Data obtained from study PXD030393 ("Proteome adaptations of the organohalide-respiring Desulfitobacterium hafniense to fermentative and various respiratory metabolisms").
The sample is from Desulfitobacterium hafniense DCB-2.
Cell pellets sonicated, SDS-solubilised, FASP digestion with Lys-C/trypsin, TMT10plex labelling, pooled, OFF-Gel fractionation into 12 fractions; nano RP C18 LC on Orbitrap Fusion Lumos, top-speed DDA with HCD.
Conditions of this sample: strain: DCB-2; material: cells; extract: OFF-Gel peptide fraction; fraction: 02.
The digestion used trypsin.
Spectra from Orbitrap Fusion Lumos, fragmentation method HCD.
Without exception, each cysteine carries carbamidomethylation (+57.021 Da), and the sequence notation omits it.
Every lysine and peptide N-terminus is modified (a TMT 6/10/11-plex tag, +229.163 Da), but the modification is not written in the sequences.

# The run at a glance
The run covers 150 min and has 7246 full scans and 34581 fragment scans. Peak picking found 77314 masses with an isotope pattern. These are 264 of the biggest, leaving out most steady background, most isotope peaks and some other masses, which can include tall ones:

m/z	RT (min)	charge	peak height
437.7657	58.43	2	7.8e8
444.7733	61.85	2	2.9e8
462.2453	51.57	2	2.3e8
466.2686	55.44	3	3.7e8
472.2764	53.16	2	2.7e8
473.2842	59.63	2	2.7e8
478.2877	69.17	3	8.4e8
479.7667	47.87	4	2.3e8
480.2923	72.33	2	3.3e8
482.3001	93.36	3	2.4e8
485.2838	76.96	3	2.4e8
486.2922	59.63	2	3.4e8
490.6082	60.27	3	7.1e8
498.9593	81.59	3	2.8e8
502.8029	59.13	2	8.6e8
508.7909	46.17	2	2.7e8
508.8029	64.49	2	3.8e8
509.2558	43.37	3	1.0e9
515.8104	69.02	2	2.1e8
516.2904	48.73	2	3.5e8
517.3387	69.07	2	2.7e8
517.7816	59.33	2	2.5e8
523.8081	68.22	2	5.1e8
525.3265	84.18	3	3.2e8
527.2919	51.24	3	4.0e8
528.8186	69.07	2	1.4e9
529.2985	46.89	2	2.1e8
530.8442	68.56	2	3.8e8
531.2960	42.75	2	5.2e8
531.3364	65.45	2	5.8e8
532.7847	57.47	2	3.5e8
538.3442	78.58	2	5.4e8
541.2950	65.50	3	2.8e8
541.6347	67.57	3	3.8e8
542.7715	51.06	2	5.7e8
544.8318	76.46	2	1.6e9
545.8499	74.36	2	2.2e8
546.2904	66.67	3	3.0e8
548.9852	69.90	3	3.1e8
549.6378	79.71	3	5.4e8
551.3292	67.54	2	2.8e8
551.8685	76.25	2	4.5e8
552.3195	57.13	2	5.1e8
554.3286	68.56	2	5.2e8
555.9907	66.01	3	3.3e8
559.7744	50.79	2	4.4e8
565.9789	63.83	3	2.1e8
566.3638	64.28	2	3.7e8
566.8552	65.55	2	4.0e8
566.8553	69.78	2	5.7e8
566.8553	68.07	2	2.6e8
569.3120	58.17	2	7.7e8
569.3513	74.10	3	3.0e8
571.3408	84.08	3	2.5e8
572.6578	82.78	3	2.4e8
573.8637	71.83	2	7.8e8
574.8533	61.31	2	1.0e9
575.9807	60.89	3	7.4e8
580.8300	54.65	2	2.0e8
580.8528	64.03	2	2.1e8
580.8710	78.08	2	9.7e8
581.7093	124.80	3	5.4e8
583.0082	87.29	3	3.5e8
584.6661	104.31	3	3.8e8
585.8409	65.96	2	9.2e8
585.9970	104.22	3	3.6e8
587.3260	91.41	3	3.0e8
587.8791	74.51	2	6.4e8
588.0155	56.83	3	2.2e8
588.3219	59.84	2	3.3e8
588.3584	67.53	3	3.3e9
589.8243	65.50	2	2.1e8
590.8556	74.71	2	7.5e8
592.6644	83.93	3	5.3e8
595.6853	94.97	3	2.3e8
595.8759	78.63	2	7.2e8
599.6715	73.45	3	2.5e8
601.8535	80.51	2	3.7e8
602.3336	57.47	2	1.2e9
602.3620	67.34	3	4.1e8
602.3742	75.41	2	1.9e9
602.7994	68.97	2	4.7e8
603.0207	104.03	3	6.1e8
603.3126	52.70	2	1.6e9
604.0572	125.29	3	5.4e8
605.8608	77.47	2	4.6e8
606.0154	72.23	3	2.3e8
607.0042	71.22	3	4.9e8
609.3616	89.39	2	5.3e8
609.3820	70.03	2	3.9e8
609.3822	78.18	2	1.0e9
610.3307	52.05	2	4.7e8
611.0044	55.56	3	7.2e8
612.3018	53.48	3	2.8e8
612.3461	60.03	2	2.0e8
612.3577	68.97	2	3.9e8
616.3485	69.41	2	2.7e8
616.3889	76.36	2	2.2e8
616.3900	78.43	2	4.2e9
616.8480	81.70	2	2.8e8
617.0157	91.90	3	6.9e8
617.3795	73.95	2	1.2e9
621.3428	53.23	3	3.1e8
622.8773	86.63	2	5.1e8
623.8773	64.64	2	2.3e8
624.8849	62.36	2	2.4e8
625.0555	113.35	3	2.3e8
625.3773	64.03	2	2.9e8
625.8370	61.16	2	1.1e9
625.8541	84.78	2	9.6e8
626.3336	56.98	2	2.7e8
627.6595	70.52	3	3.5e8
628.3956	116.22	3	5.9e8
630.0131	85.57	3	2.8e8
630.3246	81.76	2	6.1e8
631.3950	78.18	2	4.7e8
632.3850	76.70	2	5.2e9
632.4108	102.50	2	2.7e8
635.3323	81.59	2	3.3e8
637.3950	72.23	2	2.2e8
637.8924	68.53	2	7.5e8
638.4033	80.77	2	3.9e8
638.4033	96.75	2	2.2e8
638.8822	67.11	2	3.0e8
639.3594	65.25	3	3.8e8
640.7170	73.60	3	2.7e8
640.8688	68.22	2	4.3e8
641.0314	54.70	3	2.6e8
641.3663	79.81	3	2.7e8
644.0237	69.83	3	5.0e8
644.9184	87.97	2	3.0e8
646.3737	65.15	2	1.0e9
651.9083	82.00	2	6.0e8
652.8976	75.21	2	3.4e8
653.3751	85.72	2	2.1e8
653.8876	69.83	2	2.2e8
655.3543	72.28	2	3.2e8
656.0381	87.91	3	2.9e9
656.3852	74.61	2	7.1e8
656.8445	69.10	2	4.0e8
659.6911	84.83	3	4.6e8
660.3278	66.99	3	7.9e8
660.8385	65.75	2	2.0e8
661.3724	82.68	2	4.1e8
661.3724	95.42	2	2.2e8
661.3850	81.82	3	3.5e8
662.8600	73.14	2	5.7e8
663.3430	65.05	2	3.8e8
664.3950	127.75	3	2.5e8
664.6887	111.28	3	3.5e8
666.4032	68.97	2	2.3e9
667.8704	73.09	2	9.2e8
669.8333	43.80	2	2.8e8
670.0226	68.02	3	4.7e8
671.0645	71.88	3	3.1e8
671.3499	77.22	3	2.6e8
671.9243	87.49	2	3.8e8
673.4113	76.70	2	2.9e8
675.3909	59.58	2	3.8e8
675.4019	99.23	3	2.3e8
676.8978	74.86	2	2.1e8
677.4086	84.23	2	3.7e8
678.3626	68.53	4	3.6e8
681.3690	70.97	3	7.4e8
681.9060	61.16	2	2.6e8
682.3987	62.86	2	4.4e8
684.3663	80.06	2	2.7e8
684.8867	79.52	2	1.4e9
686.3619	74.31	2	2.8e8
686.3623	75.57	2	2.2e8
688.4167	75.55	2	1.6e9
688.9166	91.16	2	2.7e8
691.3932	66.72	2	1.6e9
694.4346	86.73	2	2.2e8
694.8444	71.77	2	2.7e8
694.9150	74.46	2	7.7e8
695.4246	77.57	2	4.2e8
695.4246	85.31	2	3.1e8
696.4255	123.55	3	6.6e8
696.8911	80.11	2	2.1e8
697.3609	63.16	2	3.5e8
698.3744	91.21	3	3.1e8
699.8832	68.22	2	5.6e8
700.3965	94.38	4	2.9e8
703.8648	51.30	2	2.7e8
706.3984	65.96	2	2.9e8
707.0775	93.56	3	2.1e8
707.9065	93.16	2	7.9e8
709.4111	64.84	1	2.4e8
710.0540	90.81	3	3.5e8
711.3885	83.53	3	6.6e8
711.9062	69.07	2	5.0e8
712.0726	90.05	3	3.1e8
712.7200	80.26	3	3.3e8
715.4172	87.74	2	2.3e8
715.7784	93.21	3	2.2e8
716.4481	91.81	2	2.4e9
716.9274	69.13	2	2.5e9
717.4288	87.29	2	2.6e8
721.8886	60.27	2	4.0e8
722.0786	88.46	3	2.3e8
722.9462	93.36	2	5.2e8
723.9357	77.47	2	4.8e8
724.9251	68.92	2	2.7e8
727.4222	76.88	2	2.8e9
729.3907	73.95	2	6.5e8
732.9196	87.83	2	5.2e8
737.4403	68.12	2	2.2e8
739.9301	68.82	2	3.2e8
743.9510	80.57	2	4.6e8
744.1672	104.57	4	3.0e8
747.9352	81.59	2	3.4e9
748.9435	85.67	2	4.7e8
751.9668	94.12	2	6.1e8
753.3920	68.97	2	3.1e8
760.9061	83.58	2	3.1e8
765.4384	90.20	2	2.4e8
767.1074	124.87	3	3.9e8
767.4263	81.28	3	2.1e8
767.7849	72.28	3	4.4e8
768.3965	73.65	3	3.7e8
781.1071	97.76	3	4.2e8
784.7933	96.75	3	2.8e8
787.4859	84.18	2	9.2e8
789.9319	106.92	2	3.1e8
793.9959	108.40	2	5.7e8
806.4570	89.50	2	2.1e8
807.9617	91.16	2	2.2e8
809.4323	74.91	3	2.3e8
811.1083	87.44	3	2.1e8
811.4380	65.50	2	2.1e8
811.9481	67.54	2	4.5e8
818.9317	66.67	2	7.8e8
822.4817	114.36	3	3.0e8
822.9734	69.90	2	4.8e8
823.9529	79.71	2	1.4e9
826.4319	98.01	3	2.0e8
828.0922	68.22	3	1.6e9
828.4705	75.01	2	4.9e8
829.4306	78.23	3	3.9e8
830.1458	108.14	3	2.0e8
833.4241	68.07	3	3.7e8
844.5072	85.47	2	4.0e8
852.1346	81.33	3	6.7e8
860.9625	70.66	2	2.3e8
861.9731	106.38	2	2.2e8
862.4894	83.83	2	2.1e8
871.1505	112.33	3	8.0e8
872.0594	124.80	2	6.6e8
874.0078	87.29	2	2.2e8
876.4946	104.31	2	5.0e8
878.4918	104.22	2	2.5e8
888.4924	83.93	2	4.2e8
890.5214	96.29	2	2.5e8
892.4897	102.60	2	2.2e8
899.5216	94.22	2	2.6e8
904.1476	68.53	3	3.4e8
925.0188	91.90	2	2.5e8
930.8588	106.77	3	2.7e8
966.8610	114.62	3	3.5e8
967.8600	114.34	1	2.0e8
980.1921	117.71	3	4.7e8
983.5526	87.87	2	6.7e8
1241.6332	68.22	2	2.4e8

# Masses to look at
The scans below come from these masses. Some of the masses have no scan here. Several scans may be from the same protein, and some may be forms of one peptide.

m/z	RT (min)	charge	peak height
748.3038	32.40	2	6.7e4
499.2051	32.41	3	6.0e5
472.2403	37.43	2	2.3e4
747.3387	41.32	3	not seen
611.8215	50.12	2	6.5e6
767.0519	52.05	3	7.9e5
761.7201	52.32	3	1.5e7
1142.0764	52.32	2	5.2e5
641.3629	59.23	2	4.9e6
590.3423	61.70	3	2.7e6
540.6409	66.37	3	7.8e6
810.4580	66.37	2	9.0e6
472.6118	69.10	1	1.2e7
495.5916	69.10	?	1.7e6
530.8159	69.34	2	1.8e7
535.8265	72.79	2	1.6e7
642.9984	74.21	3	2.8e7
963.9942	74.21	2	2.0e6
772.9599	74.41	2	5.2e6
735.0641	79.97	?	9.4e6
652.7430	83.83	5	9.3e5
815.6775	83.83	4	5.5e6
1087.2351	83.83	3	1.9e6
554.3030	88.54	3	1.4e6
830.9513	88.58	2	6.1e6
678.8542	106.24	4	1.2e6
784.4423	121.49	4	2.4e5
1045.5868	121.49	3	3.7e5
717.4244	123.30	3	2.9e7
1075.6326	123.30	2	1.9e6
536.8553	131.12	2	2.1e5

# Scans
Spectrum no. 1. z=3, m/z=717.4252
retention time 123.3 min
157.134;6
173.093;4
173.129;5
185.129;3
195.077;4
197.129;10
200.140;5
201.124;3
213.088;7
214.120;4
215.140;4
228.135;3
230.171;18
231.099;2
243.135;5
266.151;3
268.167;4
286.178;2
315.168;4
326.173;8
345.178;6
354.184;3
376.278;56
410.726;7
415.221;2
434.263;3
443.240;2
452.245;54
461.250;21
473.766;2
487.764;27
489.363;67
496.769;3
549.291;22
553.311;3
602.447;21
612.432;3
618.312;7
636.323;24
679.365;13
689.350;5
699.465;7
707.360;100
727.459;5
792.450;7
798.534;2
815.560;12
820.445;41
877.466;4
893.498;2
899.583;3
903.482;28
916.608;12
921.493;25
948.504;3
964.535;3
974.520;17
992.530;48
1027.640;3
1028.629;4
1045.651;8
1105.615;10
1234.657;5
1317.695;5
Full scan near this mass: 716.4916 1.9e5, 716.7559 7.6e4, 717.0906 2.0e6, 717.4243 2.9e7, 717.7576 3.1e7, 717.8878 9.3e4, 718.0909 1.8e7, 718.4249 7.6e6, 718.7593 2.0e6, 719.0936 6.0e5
Peak labels:
376.278 y1
489.363 y2
602.447 y3
815.560 y5
916.608 y6
1045.651 y7
434.263 b2
549.291 b3
636.323 b4
707.360 b5
820.445 b6
921.493 b7
992.530 b8
1105.615 b9
1234.657 b10
699.465 y4-NH3
798.534 y5-NH3
899.583 y6-NH3
1027.640 y7-H2O
1028.629 y7-NH3
618.312 b4-H2O
689.350 b5-H2O
903.482 b7-H2O
974.520 b8-H2O
1317.695 b11-H2O
679.365 a5
792.450 a6
893.498 a7
964.535 a8
157.134 internal AI-CO
173.093 internal TA
173.129 internal TV-CO
185.129 internal AI
197.129 internal IT-H2O
200.140 internal NL-CO
201.124 internal TV
213.088 internal ET-H2O
214.120 internal VN
215.140 internal IT
228.135 internal NL
231.099 internal ET
243.135 internal IE
268.167 internal AIT-H2O
286.178 internal AIT
315.168 internal TVN
415.221 internal TAIE
230.171 intact tag
Top hit: GFDSAITAIETVNLLK 99%
Source protein: 6,7-dimethyl-8-ribityllumazine synthase (ribH, B8FXB6)

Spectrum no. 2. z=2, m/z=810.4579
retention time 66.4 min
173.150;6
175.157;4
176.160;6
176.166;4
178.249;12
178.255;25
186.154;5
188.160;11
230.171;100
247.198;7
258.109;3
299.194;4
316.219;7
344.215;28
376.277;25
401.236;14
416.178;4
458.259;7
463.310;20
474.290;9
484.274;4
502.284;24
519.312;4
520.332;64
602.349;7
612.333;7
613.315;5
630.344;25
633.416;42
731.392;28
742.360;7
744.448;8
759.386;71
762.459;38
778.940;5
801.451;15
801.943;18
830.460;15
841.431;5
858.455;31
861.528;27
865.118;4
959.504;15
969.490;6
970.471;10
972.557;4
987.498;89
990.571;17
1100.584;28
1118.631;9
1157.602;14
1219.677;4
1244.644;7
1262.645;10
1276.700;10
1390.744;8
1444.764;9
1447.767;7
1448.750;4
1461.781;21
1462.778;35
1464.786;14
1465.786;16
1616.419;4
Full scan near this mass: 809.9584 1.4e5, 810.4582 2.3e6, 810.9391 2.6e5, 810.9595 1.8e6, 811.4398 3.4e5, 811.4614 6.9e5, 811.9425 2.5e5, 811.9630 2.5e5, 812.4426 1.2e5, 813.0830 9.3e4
Peak labels:
376.277 y1
463.310 y2
520.332 y3
633.416 y4
762.459 y5
861.528 y6
990.571 y7
1118.631 y8
1219.677 y9
1276.700 y10
344.215 b1
401.236 b2
502.284 b3
630.344 b4
759.386 b5
858.455 b6
987.498 b7
1100.584 b8
1157.602 b9
1244.644 b10
744.448 y5-H2O
972.557 y7-H2O
484.274 b3-H2O
612.333 b4-H2O
613.315 b4-NH3
742.360 b5-NH3
841.431 b6-NH3
969.490 b7-H2O
970.471 b7-NH3
316.219 a1
474.290 a3
602.349 a4
731.392 a5
830.460 a6
959.504 a7
801.451 precursor-H2O(2+)
801.943 precursor-NH3(2+)
258.109 internal QE
416.178 internal GTQE
230.171 intact tag
Top hit: NGTQEVEIGSK 99%
Source protein: Methyl-accepting chemotaxis sensory transducer with Cache sensor (Dhaf_0079, B8FY43)

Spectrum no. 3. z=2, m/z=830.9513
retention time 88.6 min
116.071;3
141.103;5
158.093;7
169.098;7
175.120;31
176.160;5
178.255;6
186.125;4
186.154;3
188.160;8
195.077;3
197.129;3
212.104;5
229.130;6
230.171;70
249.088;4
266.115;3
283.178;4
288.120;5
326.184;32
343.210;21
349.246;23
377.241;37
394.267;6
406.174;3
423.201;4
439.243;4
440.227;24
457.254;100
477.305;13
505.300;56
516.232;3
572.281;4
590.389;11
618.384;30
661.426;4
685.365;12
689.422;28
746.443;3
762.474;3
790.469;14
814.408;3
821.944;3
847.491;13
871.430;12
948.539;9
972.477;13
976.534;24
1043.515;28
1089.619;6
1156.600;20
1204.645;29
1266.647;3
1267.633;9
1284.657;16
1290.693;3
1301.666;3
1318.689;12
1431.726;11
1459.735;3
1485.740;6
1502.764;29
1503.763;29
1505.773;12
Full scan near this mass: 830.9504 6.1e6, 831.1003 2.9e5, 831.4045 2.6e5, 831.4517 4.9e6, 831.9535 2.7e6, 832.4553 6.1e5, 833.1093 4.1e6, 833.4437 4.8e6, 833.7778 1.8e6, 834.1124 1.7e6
Peak labels:
175.120 y1
343.210 y3
457.254 y4
572.281 y5
685.365 y6
814.408 y7
871.430 y8
972.477 y9
1043.515 y10
1156.600 y11
1284.657 y12
377.241 b1
505.300 b2
618.384 b3
689.422 b4
790.469 b5
847.491 b6
976.534 b7
1089.619 b8
1204.645 b9
1318.689 b10
158.093 y1-NH3
229.130 y2-NH3
326.184 y3-NH3
439.243 y4-H2O
440.227 y4-NH3
1266.647 y12-H2O
1267.633 y12-NH3
1301.666 b10-NH3
349.246 a1
477.305 a2
590.389 a3
661.426 a4
762.474 a5
948.539 a7
1290.693 a10
821.944 precursor-H2O(2+)
141.103 internal PA-CO
169.098 internal PA
212.104 internal NP
288.120 internal TGQ(+0.98)
230.171 intact tag
Top hit: FQLATGQ(+0.98)LDNPAR 99%
Source protein: Large ribosomal subunit protein uL29 (rpmC, B8G1X4)

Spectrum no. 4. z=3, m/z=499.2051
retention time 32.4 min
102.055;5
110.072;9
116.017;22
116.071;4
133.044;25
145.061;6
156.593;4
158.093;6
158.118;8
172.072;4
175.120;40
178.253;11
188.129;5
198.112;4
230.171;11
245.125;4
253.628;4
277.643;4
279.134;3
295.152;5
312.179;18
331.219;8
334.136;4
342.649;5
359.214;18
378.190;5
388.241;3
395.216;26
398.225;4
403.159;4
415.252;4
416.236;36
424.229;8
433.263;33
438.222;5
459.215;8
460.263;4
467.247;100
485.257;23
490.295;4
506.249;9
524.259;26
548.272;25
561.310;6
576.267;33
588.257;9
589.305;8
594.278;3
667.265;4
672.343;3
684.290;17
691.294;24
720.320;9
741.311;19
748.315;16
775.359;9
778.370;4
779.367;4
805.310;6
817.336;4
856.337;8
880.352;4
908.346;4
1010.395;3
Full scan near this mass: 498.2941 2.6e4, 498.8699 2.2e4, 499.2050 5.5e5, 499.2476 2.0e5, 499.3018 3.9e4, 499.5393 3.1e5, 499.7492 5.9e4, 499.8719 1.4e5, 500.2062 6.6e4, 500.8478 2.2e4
Peak labels:
175.120 y1
312.179 y2
156.593 y2(2+)
459.215 y3
588.257 y4
805.310 y6
403.159 y6(2+)
359.214 b1
416.236 b2
576.267 b3
691.294 b4
748.315 b5
908.346 b6
158.093 y1-NH3
295.152 y2-NH3
395.216 y3-CH4SO
524.259 y4-CH4SO
684.290 y5-CH4SO
741.311 y6-CH4SO
856.337 y7-CH4SO
398.225 b2-H2O
331.219 a1
388.241 a2
548.272 a3
720.320 a5
880.352 a6
102.055 immonium E
110.072 immonium H
133.044 immonium C(cam)
230.171 intact tag
Top hit: EGCN(+0.98)GCEM(+15.99)HR 99%
Source protein: Hydrogenase large subunit domain protein (Dhaf_0996, B8FYG9)

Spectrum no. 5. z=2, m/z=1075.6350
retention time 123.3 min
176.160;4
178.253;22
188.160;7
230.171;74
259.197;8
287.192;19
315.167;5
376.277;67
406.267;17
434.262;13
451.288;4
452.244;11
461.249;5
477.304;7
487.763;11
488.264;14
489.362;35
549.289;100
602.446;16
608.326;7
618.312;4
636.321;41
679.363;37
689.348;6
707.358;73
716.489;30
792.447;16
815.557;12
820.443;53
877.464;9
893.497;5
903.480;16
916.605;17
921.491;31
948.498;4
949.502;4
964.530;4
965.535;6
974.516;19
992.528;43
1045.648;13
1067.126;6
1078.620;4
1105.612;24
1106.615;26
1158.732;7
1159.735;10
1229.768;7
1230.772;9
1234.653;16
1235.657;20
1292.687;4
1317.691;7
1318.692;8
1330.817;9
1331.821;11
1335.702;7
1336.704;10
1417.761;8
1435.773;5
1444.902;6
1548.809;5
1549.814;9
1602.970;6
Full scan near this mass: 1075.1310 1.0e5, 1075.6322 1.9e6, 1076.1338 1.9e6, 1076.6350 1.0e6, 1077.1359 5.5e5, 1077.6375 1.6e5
The same neutral mass as scan 1, at another charge and at about the same time. Shared peaks include that scan's b9, b10, y1, y2, y3, y5, y6 and y7.
Peak labels:
376.277 y1
489.362 y2
602.446 y3
716.489 y4
815.557 y5
916.605 y6
1045.648 y7
1158.732 y8
1229.768 y9
1330.817 y10
287.192 b1
434.262 b2
549.289 b3
636.321 b4
707.358 b5
820.443 b6
921.491 b7
992.528 b8
1105.612 b9
1234.653 b10
1335.702 b11
1548.809 b13
618.312 b4-H2O
689.348 b5-H2O
903.480 b7-H2O
974.516 b8-H2O
1317.691 b11-H2O
259.197 a1
406.267 a2
608.326 a4
679.363 a5
792.447 a6
893.497 a7
964.530 a8
1067.126 precursor-NH3(2+)
315.167 internal TVN
230.171 intact tag
1106.615 b9 M+1
1230.772 y9 M+1
1235.657 b10 M+1
1318.692 b11-H2O M+1
1331.821 y10 M+1
1336.704 b11 M+1
Top hit: GFDSAITAIETVNLLK 99%
Source protein: 6,7-dimethyl-8-ribityllumazine synthase (ribH, B8FXB6)

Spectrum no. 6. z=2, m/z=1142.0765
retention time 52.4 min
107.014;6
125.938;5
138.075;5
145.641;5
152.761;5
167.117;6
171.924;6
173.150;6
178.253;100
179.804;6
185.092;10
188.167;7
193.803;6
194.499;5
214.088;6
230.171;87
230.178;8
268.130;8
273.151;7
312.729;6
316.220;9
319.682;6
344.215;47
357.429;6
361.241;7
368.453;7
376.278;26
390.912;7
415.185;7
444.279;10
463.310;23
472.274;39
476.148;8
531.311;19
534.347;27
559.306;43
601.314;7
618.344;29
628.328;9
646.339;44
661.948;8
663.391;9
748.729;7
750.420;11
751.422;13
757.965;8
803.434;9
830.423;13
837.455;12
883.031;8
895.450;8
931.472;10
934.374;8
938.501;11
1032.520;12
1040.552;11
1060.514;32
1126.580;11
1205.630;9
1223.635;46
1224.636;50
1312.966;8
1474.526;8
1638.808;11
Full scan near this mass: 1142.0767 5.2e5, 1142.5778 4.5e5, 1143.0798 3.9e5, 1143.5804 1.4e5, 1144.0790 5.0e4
Peak labels:
376.278 y1
463.310 y2
534.347 y3
663.391 y4
750.420 y5
837.455 y6
938.501 y7
1126.580 y9
1223.635 y10
344.215 b1
472.274 b2
559.306 b3
646.339 b4
830.423 b6
931.472 b7
1060.514 b8
1205.630 y10-H2O
628.328 b4-H2O
316.220 a1
444.279 a2
531.311 a3
618.344 a4
1032.520 a8
185.092 internal SP
415.185 internal PSTE
230.171 intact tag
1224.636 y10 M+1
Top hit: NQSSPSTEPSTTSSEASK 99%
Source protein: Inner-membrane translocator (Dhaf_2257, B8FSS7)

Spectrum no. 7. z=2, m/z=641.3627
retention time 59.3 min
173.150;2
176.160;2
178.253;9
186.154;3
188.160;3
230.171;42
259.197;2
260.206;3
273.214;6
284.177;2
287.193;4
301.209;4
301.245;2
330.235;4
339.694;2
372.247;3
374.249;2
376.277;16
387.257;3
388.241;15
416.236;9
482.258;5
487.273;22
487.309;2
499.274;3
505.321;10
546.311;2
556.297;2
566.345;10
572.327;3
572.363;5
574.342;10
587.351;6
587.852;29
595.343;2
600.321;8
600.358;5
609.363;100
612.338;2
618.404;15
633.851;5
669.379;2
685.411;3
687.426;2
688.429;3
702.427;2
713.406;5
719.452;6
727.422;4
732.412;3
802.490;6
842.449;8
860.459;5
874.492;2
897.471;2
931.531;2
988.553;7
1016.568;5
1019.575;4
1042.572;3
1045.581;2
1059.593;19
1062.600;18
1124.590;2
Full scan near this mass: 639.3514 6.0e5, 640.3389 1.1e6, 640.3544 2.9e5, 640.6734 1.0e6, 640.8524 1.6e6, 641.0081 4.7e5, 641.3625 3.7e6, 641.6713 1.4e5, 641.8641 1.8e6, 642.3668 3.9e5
Peak labels:
376.277 y1
505.321 y2
618.404 y3
719.452 y4
287.193 b1
416.236 b2
487.309 y2-H2O
702.427 y4-NH3
802.490 y5-CH4SO
931.531 y6-CH4SO
499.274 b3-CH4SO
600.321 b4-CH4SO
713.406 b5-CH4SO
842.449 b6-CH4SO
259.197 a1
388.241 a2
609.363 precursor-CH4SO(2+)
230.171 intact tag
Top hit: GEM(+15.99)TIEK 99%
Source protein: PEGA domain-containing protein (Dhaf_4294, B8FUM9)

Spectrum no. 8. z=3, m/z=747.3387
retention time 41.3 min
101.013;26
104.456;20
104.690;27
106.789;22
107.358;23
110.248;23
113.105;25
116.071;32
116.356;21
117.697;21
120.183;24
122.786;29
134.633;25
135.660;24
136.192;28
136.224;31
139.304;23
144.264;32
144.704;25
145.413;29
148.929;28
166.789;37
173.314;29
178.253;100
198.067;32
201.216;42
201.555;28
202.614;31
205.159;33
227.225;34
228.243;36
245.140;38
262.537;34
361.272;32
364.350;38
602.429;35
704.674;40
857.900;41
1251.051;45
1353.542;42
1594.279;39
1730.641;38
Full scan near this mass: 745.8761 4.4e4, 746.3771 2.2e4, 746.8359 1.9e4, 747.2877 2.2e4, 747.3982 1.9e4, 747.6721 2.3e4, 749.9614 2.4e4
Peak labels: none made
Top hit: no confident match

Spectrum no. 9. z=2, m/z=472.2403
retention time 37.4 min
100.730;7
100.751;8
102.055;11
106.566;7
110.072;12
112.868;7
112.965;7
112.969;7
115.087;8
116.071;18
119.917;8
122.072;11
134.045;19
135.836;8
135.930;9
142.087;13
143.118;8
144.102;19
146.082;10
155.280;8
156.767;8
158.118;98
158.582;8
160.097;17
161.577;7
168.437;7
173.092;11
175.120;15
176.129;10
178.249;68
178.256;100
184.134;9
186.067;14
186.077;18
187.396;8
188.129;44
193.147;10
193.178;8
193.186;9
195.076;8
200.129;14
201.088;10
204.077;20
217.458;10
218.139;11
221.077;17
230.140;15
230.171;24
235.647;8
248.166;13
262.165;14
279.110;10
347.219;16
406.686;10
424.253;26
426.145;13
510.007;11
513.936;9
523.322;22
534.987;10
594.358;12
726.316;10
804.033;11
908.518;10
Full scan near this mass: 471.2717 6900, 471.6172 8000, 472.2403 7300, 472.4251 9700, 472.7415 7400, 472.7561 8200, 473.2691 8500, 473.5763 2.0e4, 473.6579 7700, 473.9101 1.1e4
Peak labels:
134.045 y1
221.077 y2
424.253 b2
523.322 b3
594.358 b4
102.055 immonium E
110.072 immonium H
230.171 intact tag
Top hit: HGVAESD 65%
Source protein: 6,7-dimethyl-8-ribityllumazine synthase (ribH, B8FXB6), if the peptide is right

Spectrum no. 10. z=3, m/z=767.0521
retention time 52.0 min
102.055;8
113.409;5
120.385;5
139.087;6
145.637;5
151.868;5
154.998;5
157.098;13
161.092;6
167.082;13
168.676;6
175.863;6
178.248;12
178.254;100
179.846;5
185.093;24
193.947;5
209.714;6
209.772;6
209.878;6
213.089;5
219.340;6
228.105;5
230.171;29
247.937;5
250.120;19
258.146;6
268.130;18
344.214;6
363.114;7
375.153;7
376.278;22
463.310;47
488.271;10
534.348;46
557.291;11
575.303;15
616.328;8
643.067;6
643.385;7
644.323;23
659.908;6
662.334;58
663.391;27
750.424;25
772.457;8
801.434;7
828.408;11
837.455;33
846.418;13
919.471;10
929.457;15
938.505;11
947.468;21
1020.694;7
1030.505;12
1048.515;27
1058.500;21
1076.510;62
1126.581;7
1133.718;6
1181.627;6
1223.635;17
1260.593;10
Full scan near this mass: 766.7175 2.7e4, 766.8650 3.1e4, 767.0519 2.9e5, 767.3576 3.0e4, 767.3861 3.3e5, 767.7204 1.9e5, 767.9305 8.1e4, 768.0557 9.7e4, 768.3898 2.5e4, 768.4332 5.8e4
Peak labels: none made
Top hit: not identified

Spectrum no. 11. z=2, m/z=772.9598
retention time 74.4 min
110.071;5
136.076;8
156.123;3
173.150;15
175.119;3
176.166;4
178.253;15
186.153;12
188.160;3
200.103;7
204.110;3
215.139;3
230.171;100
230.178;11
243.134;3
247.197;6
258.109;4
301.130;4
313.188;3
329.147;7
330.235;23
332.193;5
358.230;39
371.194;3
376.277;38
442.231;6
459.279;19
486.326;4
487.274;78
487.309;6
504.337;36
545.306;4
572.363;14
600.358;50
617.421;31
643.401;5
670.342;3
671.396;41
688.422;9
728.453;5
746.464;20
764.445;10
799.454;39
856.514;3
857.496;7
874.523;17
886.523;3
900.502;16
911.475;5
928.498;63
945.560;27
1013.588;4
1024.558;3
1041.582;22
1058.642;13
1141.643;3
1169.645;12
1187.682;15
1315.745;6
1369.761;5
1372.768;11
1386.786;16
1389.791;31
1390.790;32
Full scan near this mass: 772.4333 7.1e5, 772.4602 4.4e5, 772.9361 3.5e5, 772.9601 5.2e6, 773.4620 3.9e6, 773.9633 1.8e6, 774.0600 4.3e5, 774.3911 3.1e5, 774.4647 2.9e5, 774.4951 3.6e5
Peak labels:
376.277 y1
504.337 y2
617.421 y3
746.464 y4
874.523 y5
945.560 y6
1058.642 y7
1187.682 y8
358.230 b1
487.274 b2
600.358 b3
671.396 b4
799.454 b5
928.498 b6
1041.582 b7
1169.645 b8
486.326 y2-H2O
487.309 y2-NH3
728.453 y4-H2O
856.514 y5-H2O
857.496 y5-NH3
911.475 b6-NH3
1024.558 b7-NH3
330.235 a1
459.279 a2
572.363 a3
643.401 a4
900.502 a6
1013.588 a7
1141.643 a8
764.445 precursor-NH3(2+)
200.103 internal AQ
215.139 internal EL-CO
243.134 internal EL
258.109 internal QE
313.188 internal LAQ
329.147 internal AQE
371.194 internal QEI
442.231 internal ELAQ
230.171 intact tag
Top hit: QELAQEIQK 99%
Source protein: Extracellular solute-binding protein family 5 (Dhaf_0337, B8G0Y5)

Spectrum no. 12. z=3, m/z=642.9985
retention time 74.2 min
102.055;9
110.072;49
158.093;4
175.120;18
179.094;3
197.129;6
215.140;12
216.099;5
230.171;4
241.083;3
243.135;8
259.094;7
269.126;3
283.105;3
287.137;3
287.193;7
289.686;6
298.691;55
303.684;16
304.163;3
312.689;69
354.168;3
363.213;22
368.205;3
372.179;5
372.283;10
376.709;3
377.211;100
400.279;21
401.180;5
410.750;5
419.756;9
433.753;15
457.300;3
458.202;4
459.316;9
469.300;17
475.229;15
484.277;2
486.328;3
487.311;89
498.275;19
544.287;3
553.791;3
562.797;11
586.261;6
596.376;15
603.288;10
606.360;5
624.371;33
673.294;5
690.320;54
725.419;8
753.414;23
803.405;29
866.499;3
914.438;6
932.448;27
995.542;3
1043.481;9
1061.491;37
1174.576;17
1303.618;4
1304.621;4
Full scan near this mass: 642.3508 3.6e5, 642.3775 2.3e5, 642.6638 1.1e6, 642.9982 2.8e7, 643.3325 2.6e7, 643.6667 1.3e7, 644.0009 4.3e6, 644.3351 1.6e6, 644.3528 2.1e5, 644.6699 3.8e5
Peak labels:
175.120 y1
304.163 y2
475.229 y4
603.288 y5
690.320 y6
803.405 y7
932.448 y8
1061.491 y9
1174.576 y10
1303.618 y11
287.193 b1
400.279 b2
487.311 b3
624.371 b4
312.689 b4(2+)
753.414 b5
377.211 b5(2+)
866.499 b6
433.753 b6(2+)
995.542 b7
498.275 b7(2+)
562.797 b8(2+)
158.093 y1-NH3
287.137 y2-NH3
401.180 y3-NH3
458.202 y4-NH3
586.261 y5-NH3
673.294 y6-NH3
914.438 y8-H2O
1043.481 y9-H2O
469.300 b3-H2O
606.360 b4-H2O
303.684 b4-H2O(2+)
368.205 b5-H2O(2+)
553.791 b8-H2O(2+)
372.283 a2
459.316 a3
596.376 a4
725.419 a5
215.140 internal EI-CO
216.099 internal SQ
241.083 internal EE-H2O
243.135 internal EI
259.094 internal EE
354.168 internal EIE-H2O
372.179 internal EIE
102.055 immonium E
110.072 immonium H
230.171 intact tag
1304.621 y11 M+1
Top hit: GISHEIEEISQGNER 99%
Source protein: Methyl-accepting chemotaxis sensory transducer with Cache sensor (Dhaf_0079, B8FY43)

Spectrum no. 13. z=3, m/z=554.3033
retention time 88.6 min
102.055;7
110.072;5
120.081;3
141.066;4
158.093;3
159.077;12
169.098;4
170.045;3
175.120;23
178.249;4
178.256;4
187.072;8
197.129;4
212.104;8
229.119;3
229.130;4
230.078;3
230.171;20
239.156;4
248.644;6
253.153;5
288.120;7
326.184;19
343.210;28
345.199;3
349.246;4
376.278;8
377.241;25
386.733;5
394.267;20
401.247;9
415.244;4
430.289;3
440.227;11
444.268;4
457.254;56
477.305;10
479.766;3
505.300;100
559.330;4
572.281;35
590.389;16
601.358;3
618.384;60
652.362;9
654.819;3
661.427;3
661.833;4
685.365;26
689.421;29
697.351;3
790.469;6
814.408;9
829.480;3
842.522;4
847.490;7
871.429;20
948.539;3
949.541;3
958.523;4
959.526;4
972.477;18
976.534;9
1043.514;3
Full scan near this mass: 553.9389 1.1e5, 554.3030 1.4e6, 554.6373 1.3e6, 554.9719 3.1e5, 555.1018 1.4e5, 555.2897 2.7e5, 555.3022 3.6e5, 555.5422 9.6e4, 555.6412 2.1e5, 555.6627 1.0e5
The same neutral mass as scan 3, in a different charge state and at about the same time. Recurring here: scan 3's y3, y4, y5, y6, y7, y8, y9 and y10.
Peak labels:
175.120 y1
343.210 y3
457.254 y4
229.130 y4(2+)
572.281 y5
685.365 y6
814.408 y7
871.429 y8
972.477 y9
1043.514 y10
377.241 b1
505.300 b2
618.384 b3
689.421 b4
790.469 b5
847.490 b6
976.534 b7
158.093 y1-NH3
326.184 y3-NH3
440.227 y4-NH3
601.358 b3-NH3
829.480 b6-H2O
958.523 b7-H2O
349.246 a1
477.305 a2
590.389 a3
661.427 a4
948.539 a7
141.066 internal TG-H2O
159.077 internal TG
169.098 internal PA
187.072 internal GQ(+0.98)
212.104 internal NP
229.119 internal LD
230.078 internal DN
288.120 internal TGQ(+0.98)
120.081 immonium F
230.171 intact tag
949.541 a7 M+1
959.526 b7-H2O M+1
Top hit: FQLATGQ(+0.98)LDNPAR 99%
Source protein: Large ribosomal subunit protein uL29 (rpmC, B8G1X4)

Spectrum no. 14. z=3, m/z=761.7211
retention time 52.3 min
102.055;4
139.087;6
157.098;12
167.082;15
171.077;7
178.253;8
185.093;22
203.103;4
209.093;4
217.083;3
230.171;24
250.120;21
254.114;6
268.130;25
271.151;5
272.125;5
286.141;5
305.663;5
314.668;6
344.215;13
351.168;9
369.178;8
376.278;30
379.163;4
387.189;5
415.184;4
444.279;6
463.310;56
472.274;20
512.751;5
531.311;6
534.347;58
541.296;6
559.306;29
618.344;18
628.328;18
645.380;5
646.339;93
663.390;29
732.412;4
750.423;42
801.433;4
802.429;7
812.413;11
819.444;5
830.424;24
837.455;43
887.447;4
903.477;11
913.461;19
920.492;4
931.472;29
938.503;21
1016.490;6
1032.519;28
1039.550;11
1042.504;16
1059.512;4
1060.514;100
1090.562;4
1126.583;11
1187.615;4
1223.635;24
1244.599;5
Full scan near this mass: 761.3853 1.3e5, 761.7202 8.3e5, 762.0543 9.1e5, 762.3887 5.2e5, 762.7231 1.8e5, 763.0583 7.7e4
The same neutral mass as scan 6, at another charge and at about the same time. Recurring here: that scan's y2, y3, y4, y5, y6, y7, y9 and y10.
Peak labels:
376.278 y1
463.310 y2
534.347 y3
663.390 y4
750.423 y5
837.455 y6
938.503 y7
1039.550 y8
1126.583 y9
1223.635 y10
344.215 b1
472.274 b2
559.306 b3
646.339 b4
830.424 b6
931.472 b7
1060.514 b8
1244.599 b10
645.380 y4-H2O
732.412 y5-H2O
819.444 y6-H2O
920.492 y7-H2O
541.296 b3-H2O
628.328 b4-H2O
812.413 b6-H2O
913.461 b7-H2O
1042.504 b8-H2O
444.279 a2
531.311 a3
618.344 a4
802.429 a6
903.477 a7
1032.519 a8
157.098 internal SP-CO
167.082 internal SP-H2O
185.093 internal SP
203.103 internal TT
217.083 internal SE
254.114 internal SSP-H2O
268.130 internal PST-H2O
272.125 internal SSP
286.141 internal PST
387.189 internal PSTT
415.184 internal PSTE
102.055 immonium E
230.171 intact tag
Top hit: NQSSPSTEPSTTSSEASK 99%
Source protein: Inner-membrane translocator (Dhaf_2257, B8FSS7)

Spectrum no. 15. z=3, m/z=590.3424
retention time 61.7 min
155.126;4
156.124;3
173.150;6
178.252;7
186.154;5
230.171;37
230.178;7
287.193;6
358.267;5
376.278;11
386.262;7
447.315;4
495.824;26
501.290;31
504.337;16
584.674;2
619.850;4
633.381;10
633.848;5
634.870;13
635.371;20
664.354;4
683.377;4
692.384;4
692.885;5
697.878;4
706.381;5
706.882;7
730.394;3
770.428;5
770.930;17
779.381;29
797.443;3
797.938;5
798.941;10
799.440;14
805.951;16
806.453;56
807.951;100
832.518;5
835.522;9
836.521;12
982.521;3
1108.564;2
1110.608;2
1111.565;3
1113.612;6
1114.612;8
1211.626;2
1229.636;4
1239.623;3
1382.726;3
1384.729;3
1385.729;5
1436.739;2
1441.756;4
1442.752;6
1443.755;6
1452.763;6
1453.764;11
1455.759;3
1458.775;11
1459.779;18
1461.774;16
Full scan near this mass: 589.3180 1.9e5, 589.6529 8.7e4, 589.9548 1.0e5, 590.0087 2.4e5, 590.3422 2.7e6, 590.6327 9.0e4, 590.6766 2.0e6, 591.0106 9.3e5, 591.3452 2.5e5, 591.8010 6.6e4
Peak labels:
376.278 y1
447.315 y2
504.337 y3
633.381 y4
495.824 y5(2+)
634.870 y7(2+)
692.384 y8(2+)
287.193 b1
386.262 b2
501.290 b3
664.354 b4
779.381 b5
683.377 y8-H2O(2+)
358.267 a2
230.171 intact tag
635.371 y7(2+) M+1
692.885 y8(2+) M+1
Top hit: GVDYDKEGAK 99%
Source protein: Extracellular solute-binding protein family 5 (Dhaf_0337, B8G0Y5)

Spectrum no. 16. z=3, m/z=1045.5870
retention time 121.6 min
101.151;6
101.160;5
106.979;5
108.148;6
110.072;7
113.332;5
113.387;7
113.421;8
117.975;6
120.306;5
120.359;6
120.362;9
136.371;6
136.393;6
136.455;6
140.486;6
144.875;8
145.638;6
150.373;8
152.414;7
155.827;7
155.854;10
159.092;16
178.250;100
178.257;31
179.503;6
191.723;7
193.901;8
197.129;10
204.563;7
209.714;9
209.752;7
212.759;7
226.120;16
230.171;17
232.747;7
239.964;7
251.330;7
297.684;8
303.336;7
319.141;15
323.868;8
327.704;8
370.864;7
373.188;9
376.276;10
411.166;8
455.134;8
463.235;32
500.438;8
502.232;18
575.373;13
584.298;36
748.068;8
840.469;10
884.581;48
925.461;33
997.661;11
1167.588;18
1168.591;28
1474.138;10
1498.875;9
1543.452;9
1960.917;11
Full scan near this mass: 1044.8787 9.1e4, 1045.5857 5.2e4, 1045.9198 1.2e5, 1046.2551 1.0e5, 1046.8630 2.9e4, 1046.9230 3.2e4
Peak labels:
376.276 y1
575.373 y3
884.581 y6
997.661 y7
1498.875 y12
297.684 b4(2+)
925.461 b7
463.235 b7(2+)
1167.588 b9
584.298 b9(2+)
226.120 internal PGA
373.188 internal PGAF
502.232 internal PGAFE
110.072 immonium H
159.092 immonium W
230.171 intact tag
Top hit: HGVAESDIEIAWVPGAFEIPLVAQK 90%
Source protein: 6,7-dimethyl-8-ribityllumazine synthase (ribH, B8FXB6)

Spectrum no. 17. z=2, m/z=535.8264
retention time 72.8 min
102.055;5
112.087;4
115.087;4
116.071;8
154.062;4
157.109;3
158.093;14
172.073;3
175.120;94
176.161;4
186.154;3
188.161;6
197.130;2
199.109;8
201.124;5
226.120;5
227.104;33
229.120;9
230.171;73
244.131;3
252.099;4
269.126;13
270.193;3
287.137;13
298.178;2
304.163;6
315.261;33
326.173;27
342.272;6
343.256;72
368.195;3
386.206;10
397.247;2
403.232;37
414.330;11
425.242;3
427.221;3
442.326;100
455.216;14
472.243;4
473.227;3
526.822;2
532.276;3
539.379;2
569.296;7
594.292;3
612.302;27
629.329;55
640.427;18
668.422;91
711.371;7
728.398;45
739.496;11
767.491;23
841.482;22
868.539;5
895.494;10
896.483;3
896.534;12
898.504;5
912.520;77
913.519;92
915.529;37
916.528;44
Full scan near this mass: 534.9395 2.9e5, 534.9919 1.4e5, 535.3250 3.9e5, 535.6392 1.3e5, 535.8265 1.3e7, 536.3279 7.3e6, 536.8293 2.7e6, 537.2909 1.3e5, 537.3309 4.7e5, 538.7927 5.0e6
Peak labels:
175.120 y1
304.163 y2
403.232 y3
532.276 y4
629.329 y5
728.398 y6
343.256 b1
442.326 b2
539.379 b3
668.422 b4
767.491 b5
896.534 b6
157.109 y1-H2O
158.093 y1-NH3
287.137 y2-NH3
386.206 y3-NH3
612.302 y5-NH3
711.371 y6-NH3
315.261 a1
414.330 a2
640.427 a4
739.496 a5
868.539 a6
526.822 precursor-H2O(2+)
197.130 internal VP
199.109 internal PE-CO
201.124 internal EV-CO
227.104 internal PE
229.120 internal EV
326.173 internal VPE
425.242 internal VPEV
455.216 internal PEVE
102.055 immonium E
112.087 immonium R-NH3
230.171 intact tag
Top hit: IVPEVER 99%
Source protein: Ribosome biogenesis GTPase A (Dhaf_3753, B8FRK9)

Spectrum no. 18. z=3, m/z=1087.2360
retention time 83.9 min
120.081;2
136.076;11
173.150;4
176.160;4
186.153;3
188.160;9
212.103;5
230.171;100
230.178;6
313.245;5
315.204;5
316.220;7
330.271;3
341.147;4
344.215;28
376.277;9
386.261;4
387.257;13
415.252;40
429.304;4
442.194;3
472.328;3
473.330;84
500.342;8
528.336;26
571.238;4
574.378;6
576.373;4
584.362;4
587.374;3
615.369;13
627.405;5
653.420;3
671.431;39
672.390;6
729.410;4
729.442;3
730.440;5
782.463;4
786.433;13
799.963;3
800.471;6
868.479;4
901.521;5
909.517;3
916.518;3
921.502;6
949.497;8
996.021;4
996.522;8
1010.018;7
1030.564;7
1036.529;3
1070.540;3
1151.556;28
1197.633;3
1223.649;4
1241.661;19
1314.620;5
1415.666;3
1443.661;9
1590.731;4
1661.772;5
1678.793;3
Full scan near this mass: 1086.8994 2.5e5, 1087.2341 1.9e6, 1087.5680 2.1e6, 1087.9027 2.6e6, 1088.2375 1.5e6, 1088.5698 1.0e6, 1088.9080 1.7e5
Peak labels:
376.277 y1
473.330 y2
574.378 y3
671.431 y4
800.471 y5
901.521 y6
1030.564 y7
1241.661 y9
799.963 y10(2+)
344.215 b1
415.252 b2
528.336 b3
615.369 b4
672.390 b5
729.410 b6
786.433 b7
949.497 b8
1036.529 b9
1151.556 b10
1314.620 b11
1443.661 b12
1590.731 b13
1661.772 b14
1010.018 b15(2+)
653.420 y4-H2O
782.463 y5-H2O
1223.649 y9-H2O
316.220 a1
387.257 a2
500.342 a3
587.374 a4
921.502 a8
1415.666 a12
212.103 internal PN
341.147 internal PNE
429.304 internal AK
442.194 internal PNET
571.238 internal PNETE
576.373 internal FAK
120.081 immonium F
136.076 immonium Y
230.171 intact tag
Top hit: NALSGGGYSDYEFAKPNETEPTPK 99%
Source protein: Methyl-accepting chemotaxis sensory transducer with Cache sensor (Dhaf_0079, B8FY43)

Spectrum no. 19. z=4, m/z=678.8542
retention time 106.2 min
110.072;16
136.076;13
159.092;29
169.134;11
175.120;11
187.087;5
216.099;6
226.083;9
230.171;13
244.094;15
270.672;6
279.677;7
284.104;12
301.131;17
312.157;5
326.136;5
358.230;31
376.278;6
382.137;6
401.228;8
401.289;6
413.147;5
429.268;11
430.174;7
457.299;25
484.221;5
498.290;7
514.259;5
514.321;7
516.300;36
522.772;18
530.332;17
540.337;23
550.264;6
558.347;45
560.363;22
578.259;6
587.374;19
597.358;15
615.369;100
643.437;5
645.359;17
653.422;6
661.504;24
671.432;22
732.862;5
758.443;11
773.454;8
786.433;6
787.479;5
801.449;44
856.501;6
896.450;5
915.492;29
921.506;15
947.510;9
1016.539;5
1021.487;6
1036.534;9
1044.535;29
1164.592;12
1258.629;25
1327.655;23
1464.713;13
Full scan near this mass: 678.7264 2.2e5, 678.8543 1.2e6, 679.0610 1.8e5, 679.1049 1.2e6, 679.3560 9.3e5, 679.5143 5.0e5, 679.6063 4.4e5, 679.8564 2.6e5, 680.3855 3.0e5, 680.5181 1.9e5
Peak labels:
175.120 y1
401.289 y3
530.332 y4
645.359 y5
758.443 y6
921.506 y7
1036.534 y8
1164.592 y9
1327.655 y10
1464.713 y11
732.862 y11(2+)
1021.487 y16(2+)
358.230 b1
457.299 b2
558.347 b3
671.432 b4
896.450 b13(2+)
540.337 b3-H2O
653.422 b4-H2O
643.437 a4
312.157 internal PVD
382.137 internal DEH
578.259 internal PVDEH
110.072 immonium H
136.076 immonium Y
230.171 intact tag
Top hit: QVTLPVDEHHYQDYLDEILR 99%
Source protein: PEGA domain-containing protein (Dhaf_4294, B8FUM9)

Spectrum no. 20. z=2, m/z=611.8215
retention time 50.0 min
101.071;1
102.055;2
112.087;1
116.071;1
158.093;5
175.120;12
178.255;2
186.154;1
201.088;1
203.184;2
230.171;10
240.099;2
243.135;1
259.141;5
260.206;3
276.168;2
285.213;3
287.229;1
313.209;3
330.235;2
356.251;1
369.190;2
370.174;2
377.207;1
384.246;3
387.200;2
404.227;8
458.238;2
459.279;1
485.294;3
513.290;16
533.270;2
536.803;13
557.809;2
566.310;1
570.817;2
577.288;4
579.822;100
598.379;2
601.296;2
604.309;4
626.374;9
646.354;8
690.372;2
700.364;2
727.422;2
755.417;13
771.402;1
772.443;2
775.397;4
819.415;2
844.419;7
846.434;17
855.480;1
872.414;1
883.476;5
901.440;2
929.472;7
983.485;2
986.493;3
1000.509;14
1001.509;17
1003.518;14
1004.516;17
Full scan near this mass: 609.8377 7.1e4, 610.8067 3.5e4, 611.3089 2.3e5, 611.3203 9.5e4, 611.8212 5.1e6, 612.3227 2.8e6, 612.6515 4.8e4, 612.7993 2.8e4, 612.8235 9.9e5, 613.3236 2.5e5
Peak labels:
175.120 y1
276.168 y2
404.227 y3
533.270 y4
646.354 y5
775.397 y6
846.434 y7
377.207 b1
577.288 b3
690.372 b4
819.415 b5
158.093 y1-NH3
259.141 y2-NH3
387.200 y3-NH3
384.246 b2-CH4SO
513.290 b3-CH4SO
626.374 b4-CH4SO
755.417 b5-CH4SO
883.476 b6-CH4SO
929.472 b6-H2O
579.822 precursor-CH4SO(2+)
101.071 immonium Q
102.055 immonium E
112.087 immonium R-NH3
230.171 intact tag
Top hit: M(+15.99)AEIEQTR 99%
Source protein: PEGA domain-containing protein (Dhaf_4294, B8FUM9)

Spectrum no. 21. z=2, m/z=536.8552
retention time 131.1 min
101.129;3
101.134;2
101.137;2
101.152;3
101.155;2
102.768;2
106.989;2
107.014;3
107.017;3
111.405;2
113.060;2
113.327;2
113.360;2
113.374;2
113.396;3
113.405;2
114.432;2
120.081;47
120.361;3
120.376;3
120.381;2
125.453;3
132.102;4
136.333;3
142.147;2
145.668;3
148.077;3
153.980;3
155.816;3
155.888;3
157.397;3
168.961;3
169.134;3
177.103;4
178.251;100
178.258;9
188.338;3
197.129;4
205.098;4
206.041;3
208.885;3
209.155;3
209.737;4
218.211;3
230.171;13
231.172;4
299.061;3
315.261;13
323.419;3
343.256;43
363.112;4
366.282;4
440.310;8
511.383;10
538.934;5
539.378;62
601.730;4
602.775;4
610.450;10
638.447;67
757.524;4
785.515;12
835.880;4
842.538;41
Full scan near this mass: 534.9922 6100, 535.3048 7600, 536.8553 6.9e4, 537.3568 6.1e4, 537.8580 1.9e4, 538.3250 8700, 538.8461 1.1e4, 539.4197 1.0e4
Peak labels:
132.102 y1
231.172 y2
343.256 b1
440.310 b2
539.378 b3
638.447 b4
785.515 b5
842.538 b6
315.261 a1
511.383 a3
610.450 a4
757.524 a5
169.134 internal PV-CO
177.103 internal FG-CO
197.129 internal PV
205.098 internal FG
120.081 immonium F
230.171 intact tag
Top hit: LPVVFGVL 99%
Source protein: 6,7-dimethyl-8-ribityllumazine synthase (ribH, B8FXB6)

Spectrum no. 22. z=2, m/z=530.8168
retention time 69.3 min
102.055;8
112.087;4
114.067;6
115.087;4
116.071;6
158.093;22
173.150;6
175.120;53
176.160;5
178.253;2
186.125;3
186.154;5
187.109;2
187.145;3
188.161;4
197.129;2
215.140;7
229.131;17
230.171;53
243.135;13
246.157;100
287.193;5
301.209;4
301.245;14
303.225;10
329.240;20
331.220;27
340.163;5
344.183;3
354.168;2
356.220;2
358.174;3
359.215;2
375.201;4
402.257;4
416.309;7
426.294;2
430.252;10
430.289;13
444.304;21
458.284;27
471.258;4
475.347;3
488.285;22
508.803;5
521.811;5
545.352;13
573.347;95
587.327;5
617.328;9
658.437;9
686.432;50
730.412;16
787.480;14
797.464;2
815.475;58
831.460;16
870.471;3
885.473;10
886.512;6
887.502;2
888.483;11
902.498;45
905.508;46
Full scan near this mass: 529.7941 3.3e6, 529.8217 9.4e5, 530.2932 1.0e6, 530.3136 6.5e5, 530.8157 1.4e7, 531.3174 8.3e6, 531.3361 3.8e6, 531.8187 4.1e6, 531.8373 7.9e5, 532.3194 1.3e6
Peak labels:
175.120 y1
246.157 y2
375.201 y3
488.285 y4
617.328 y5
730.412 y6
331.220 b1
444.304 b2
573.347 b3
686.432 b4
815.475 b5
886.512 b6
158.093 y1-NH3
229.131 y2-NH3
358.174 y3-NH3
471.258 y4-NH3
426.294 b2-H2O
797.464 b5-H2O
303.225 a1
416.309 a2
545.352 a3
658.437 a4
787.480 a5
521.811 precursor-H2O(2+)
215.140 internal IE-CO
243.135 internal IE
356.220 internal IEL
102.055 immonium E
112.087 immonium R-NH3
230.171 intact tag
Top hit: TIELEAR 99%
Source protein: Hydrogenase large subunit domain protein (Dhaf_0996, B8FYG9)

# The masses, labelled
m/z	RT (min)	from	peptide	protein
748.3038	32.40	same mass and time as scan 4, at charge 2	EGCN(+0.98)GCEM(+15.99)HR	Hydrogenase large subunit domain protein (B8FYG9)
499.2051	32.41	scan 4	EGCN(+0.98)GCEM(+15.99)HR	Hydrogenase large subunit domain protein (B8FYG9)
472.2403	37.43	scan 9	HGVAESD (uncertain)	ribH, if the peptide is right
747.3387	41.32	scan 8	not assigned	-
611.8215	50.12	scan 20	M(+15.99)AEIEQTR	PEGA domain-containing protein (B8FUM9)
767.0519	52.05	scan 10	not assigned	-
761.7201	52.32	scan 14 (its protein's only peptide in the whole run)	NQSSPSTEPSTTSSEASK	Inner-membrane translocator (B8FSS7) (rests on one peptide)
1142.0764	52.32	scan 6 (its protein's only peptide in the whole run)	NQSSPSTEPSTTSSEASK	Inner-membrane translocator (B8FSS7) (rests on one peptide)
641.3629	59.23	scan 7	GEM(+15.99)TIEK	PEGA domain-containing protein (B8FUM9)
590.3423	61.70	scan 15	GVDYDKEGAK	Extracellular solute-binding protein family 5 (B8G0Y5)
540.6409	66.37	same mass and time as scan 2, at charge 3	NGTQEVEIGSK	Methyl-accepting chemotaxis sensory transducer with Cache sensor (B8FY43)
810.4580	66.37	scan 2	NGTQEVEIGSK	Methyl-accepting chemotaxis sensory transducer with Cache sensor (B8FY43)
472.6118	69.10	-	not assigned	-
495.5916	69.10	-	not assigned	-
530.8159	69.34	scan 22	TIELEAR	Hydrogenase large subunit domain protein (B8FYG9)
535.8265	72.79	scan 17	IVPEVER	Ribosome biogenesis GTPase A (B8FRK9)
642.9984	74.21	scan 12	GISHEIEEISQGNER	Methyl-accepting chemotaxis sensory transducer with Cache sensor (B8FY43)
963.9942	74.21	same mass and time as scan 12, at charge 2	GISHEIEEISQGNER	Methyl-accepting chemotaxis sensory transducer with Cache sensor (B8FY43)
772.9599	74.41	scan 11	QELAQEIQK	Extracellular solute-binding protein family 5 (B8G0Y5)
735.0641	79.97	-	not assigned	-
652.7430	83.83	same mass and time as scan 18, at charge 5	NALSGGGYSDYEFAKPNETEPTPK	Methyl-accepting chemotaxis sensory transducer with Cache sensor (B8FY43)
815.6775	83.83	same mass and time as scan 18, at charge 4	NALSGGGYSDYEFAKPNETEPTPK	Methyl-accepting chemotaxis sensory transducer with Cache sensor (B8FY43)
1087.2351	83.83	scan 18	NALSGGGYSDYEFAKPNETEPTPK	Methyl-accepting chemotaxis sensory transducer with Cache sensor (B8FY43)
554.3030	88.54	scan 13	FQLATGQ(+0.98)LDNPAR	rpmC
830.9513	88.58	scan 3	FQLATGQ(+0.98)LDNPAR	rpmC
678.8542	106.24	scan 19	QVTLPVDEHHYQDYLDEILR	PEGA domain-containing protein (B8FUM9)
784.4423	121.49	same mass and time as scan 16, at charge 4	HGVAESDIEIAWVPGAFEIPLVAQK	ribH
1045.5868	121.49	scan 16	HGVAESDIEIAWVPGAFEIPLVAQK	ribH
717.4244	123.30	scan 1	GFDSAITAIETVNLLK	ribH
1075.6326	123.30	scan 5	GFDSAITAIETVNLLK	ribH
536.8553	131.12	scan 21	LPVVFGVL	ribH

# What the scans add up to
- Scans 1, 5, 16 and 21: 3 peptides of 6,7-dimethyl-8-ribityllumazine synthase (ribH, B8FXB6). These scans cover residues 41-65, 109-116 and 136-151 of its 154 residues. Scan 9 may belong here too.
- Scans 2, 12 and 18: 3 peptides of Methyl-accepting chemotaxis sensory transducer with Cache sensor (Dhaf_0079, B8FY43). These scans cover residues 142-165, 480-490 and 515-529 of its 588 residues.
- Scans 4 and 22: 2 peptides of Hydrogenase large subunit domain protein (Dhaf_0996, B8FYG9). These scans cover residues 77-86 and 248-254 of its 454 residues.
- Scans 7, 19 and 20: 3 peptides of PEGA domain-containing protein (Dhaf_4294, B8FUM9). These scans cover residues 77-83, 150-169 and 207-214 of its 376 residues.
- Scans 11 and 15: 2 peptides of Extracellular solute-binding protein family 5 (Dhaf_0337, B8G0Y5). These scans cover residues 328-337 and 468-476 of its 521 residues.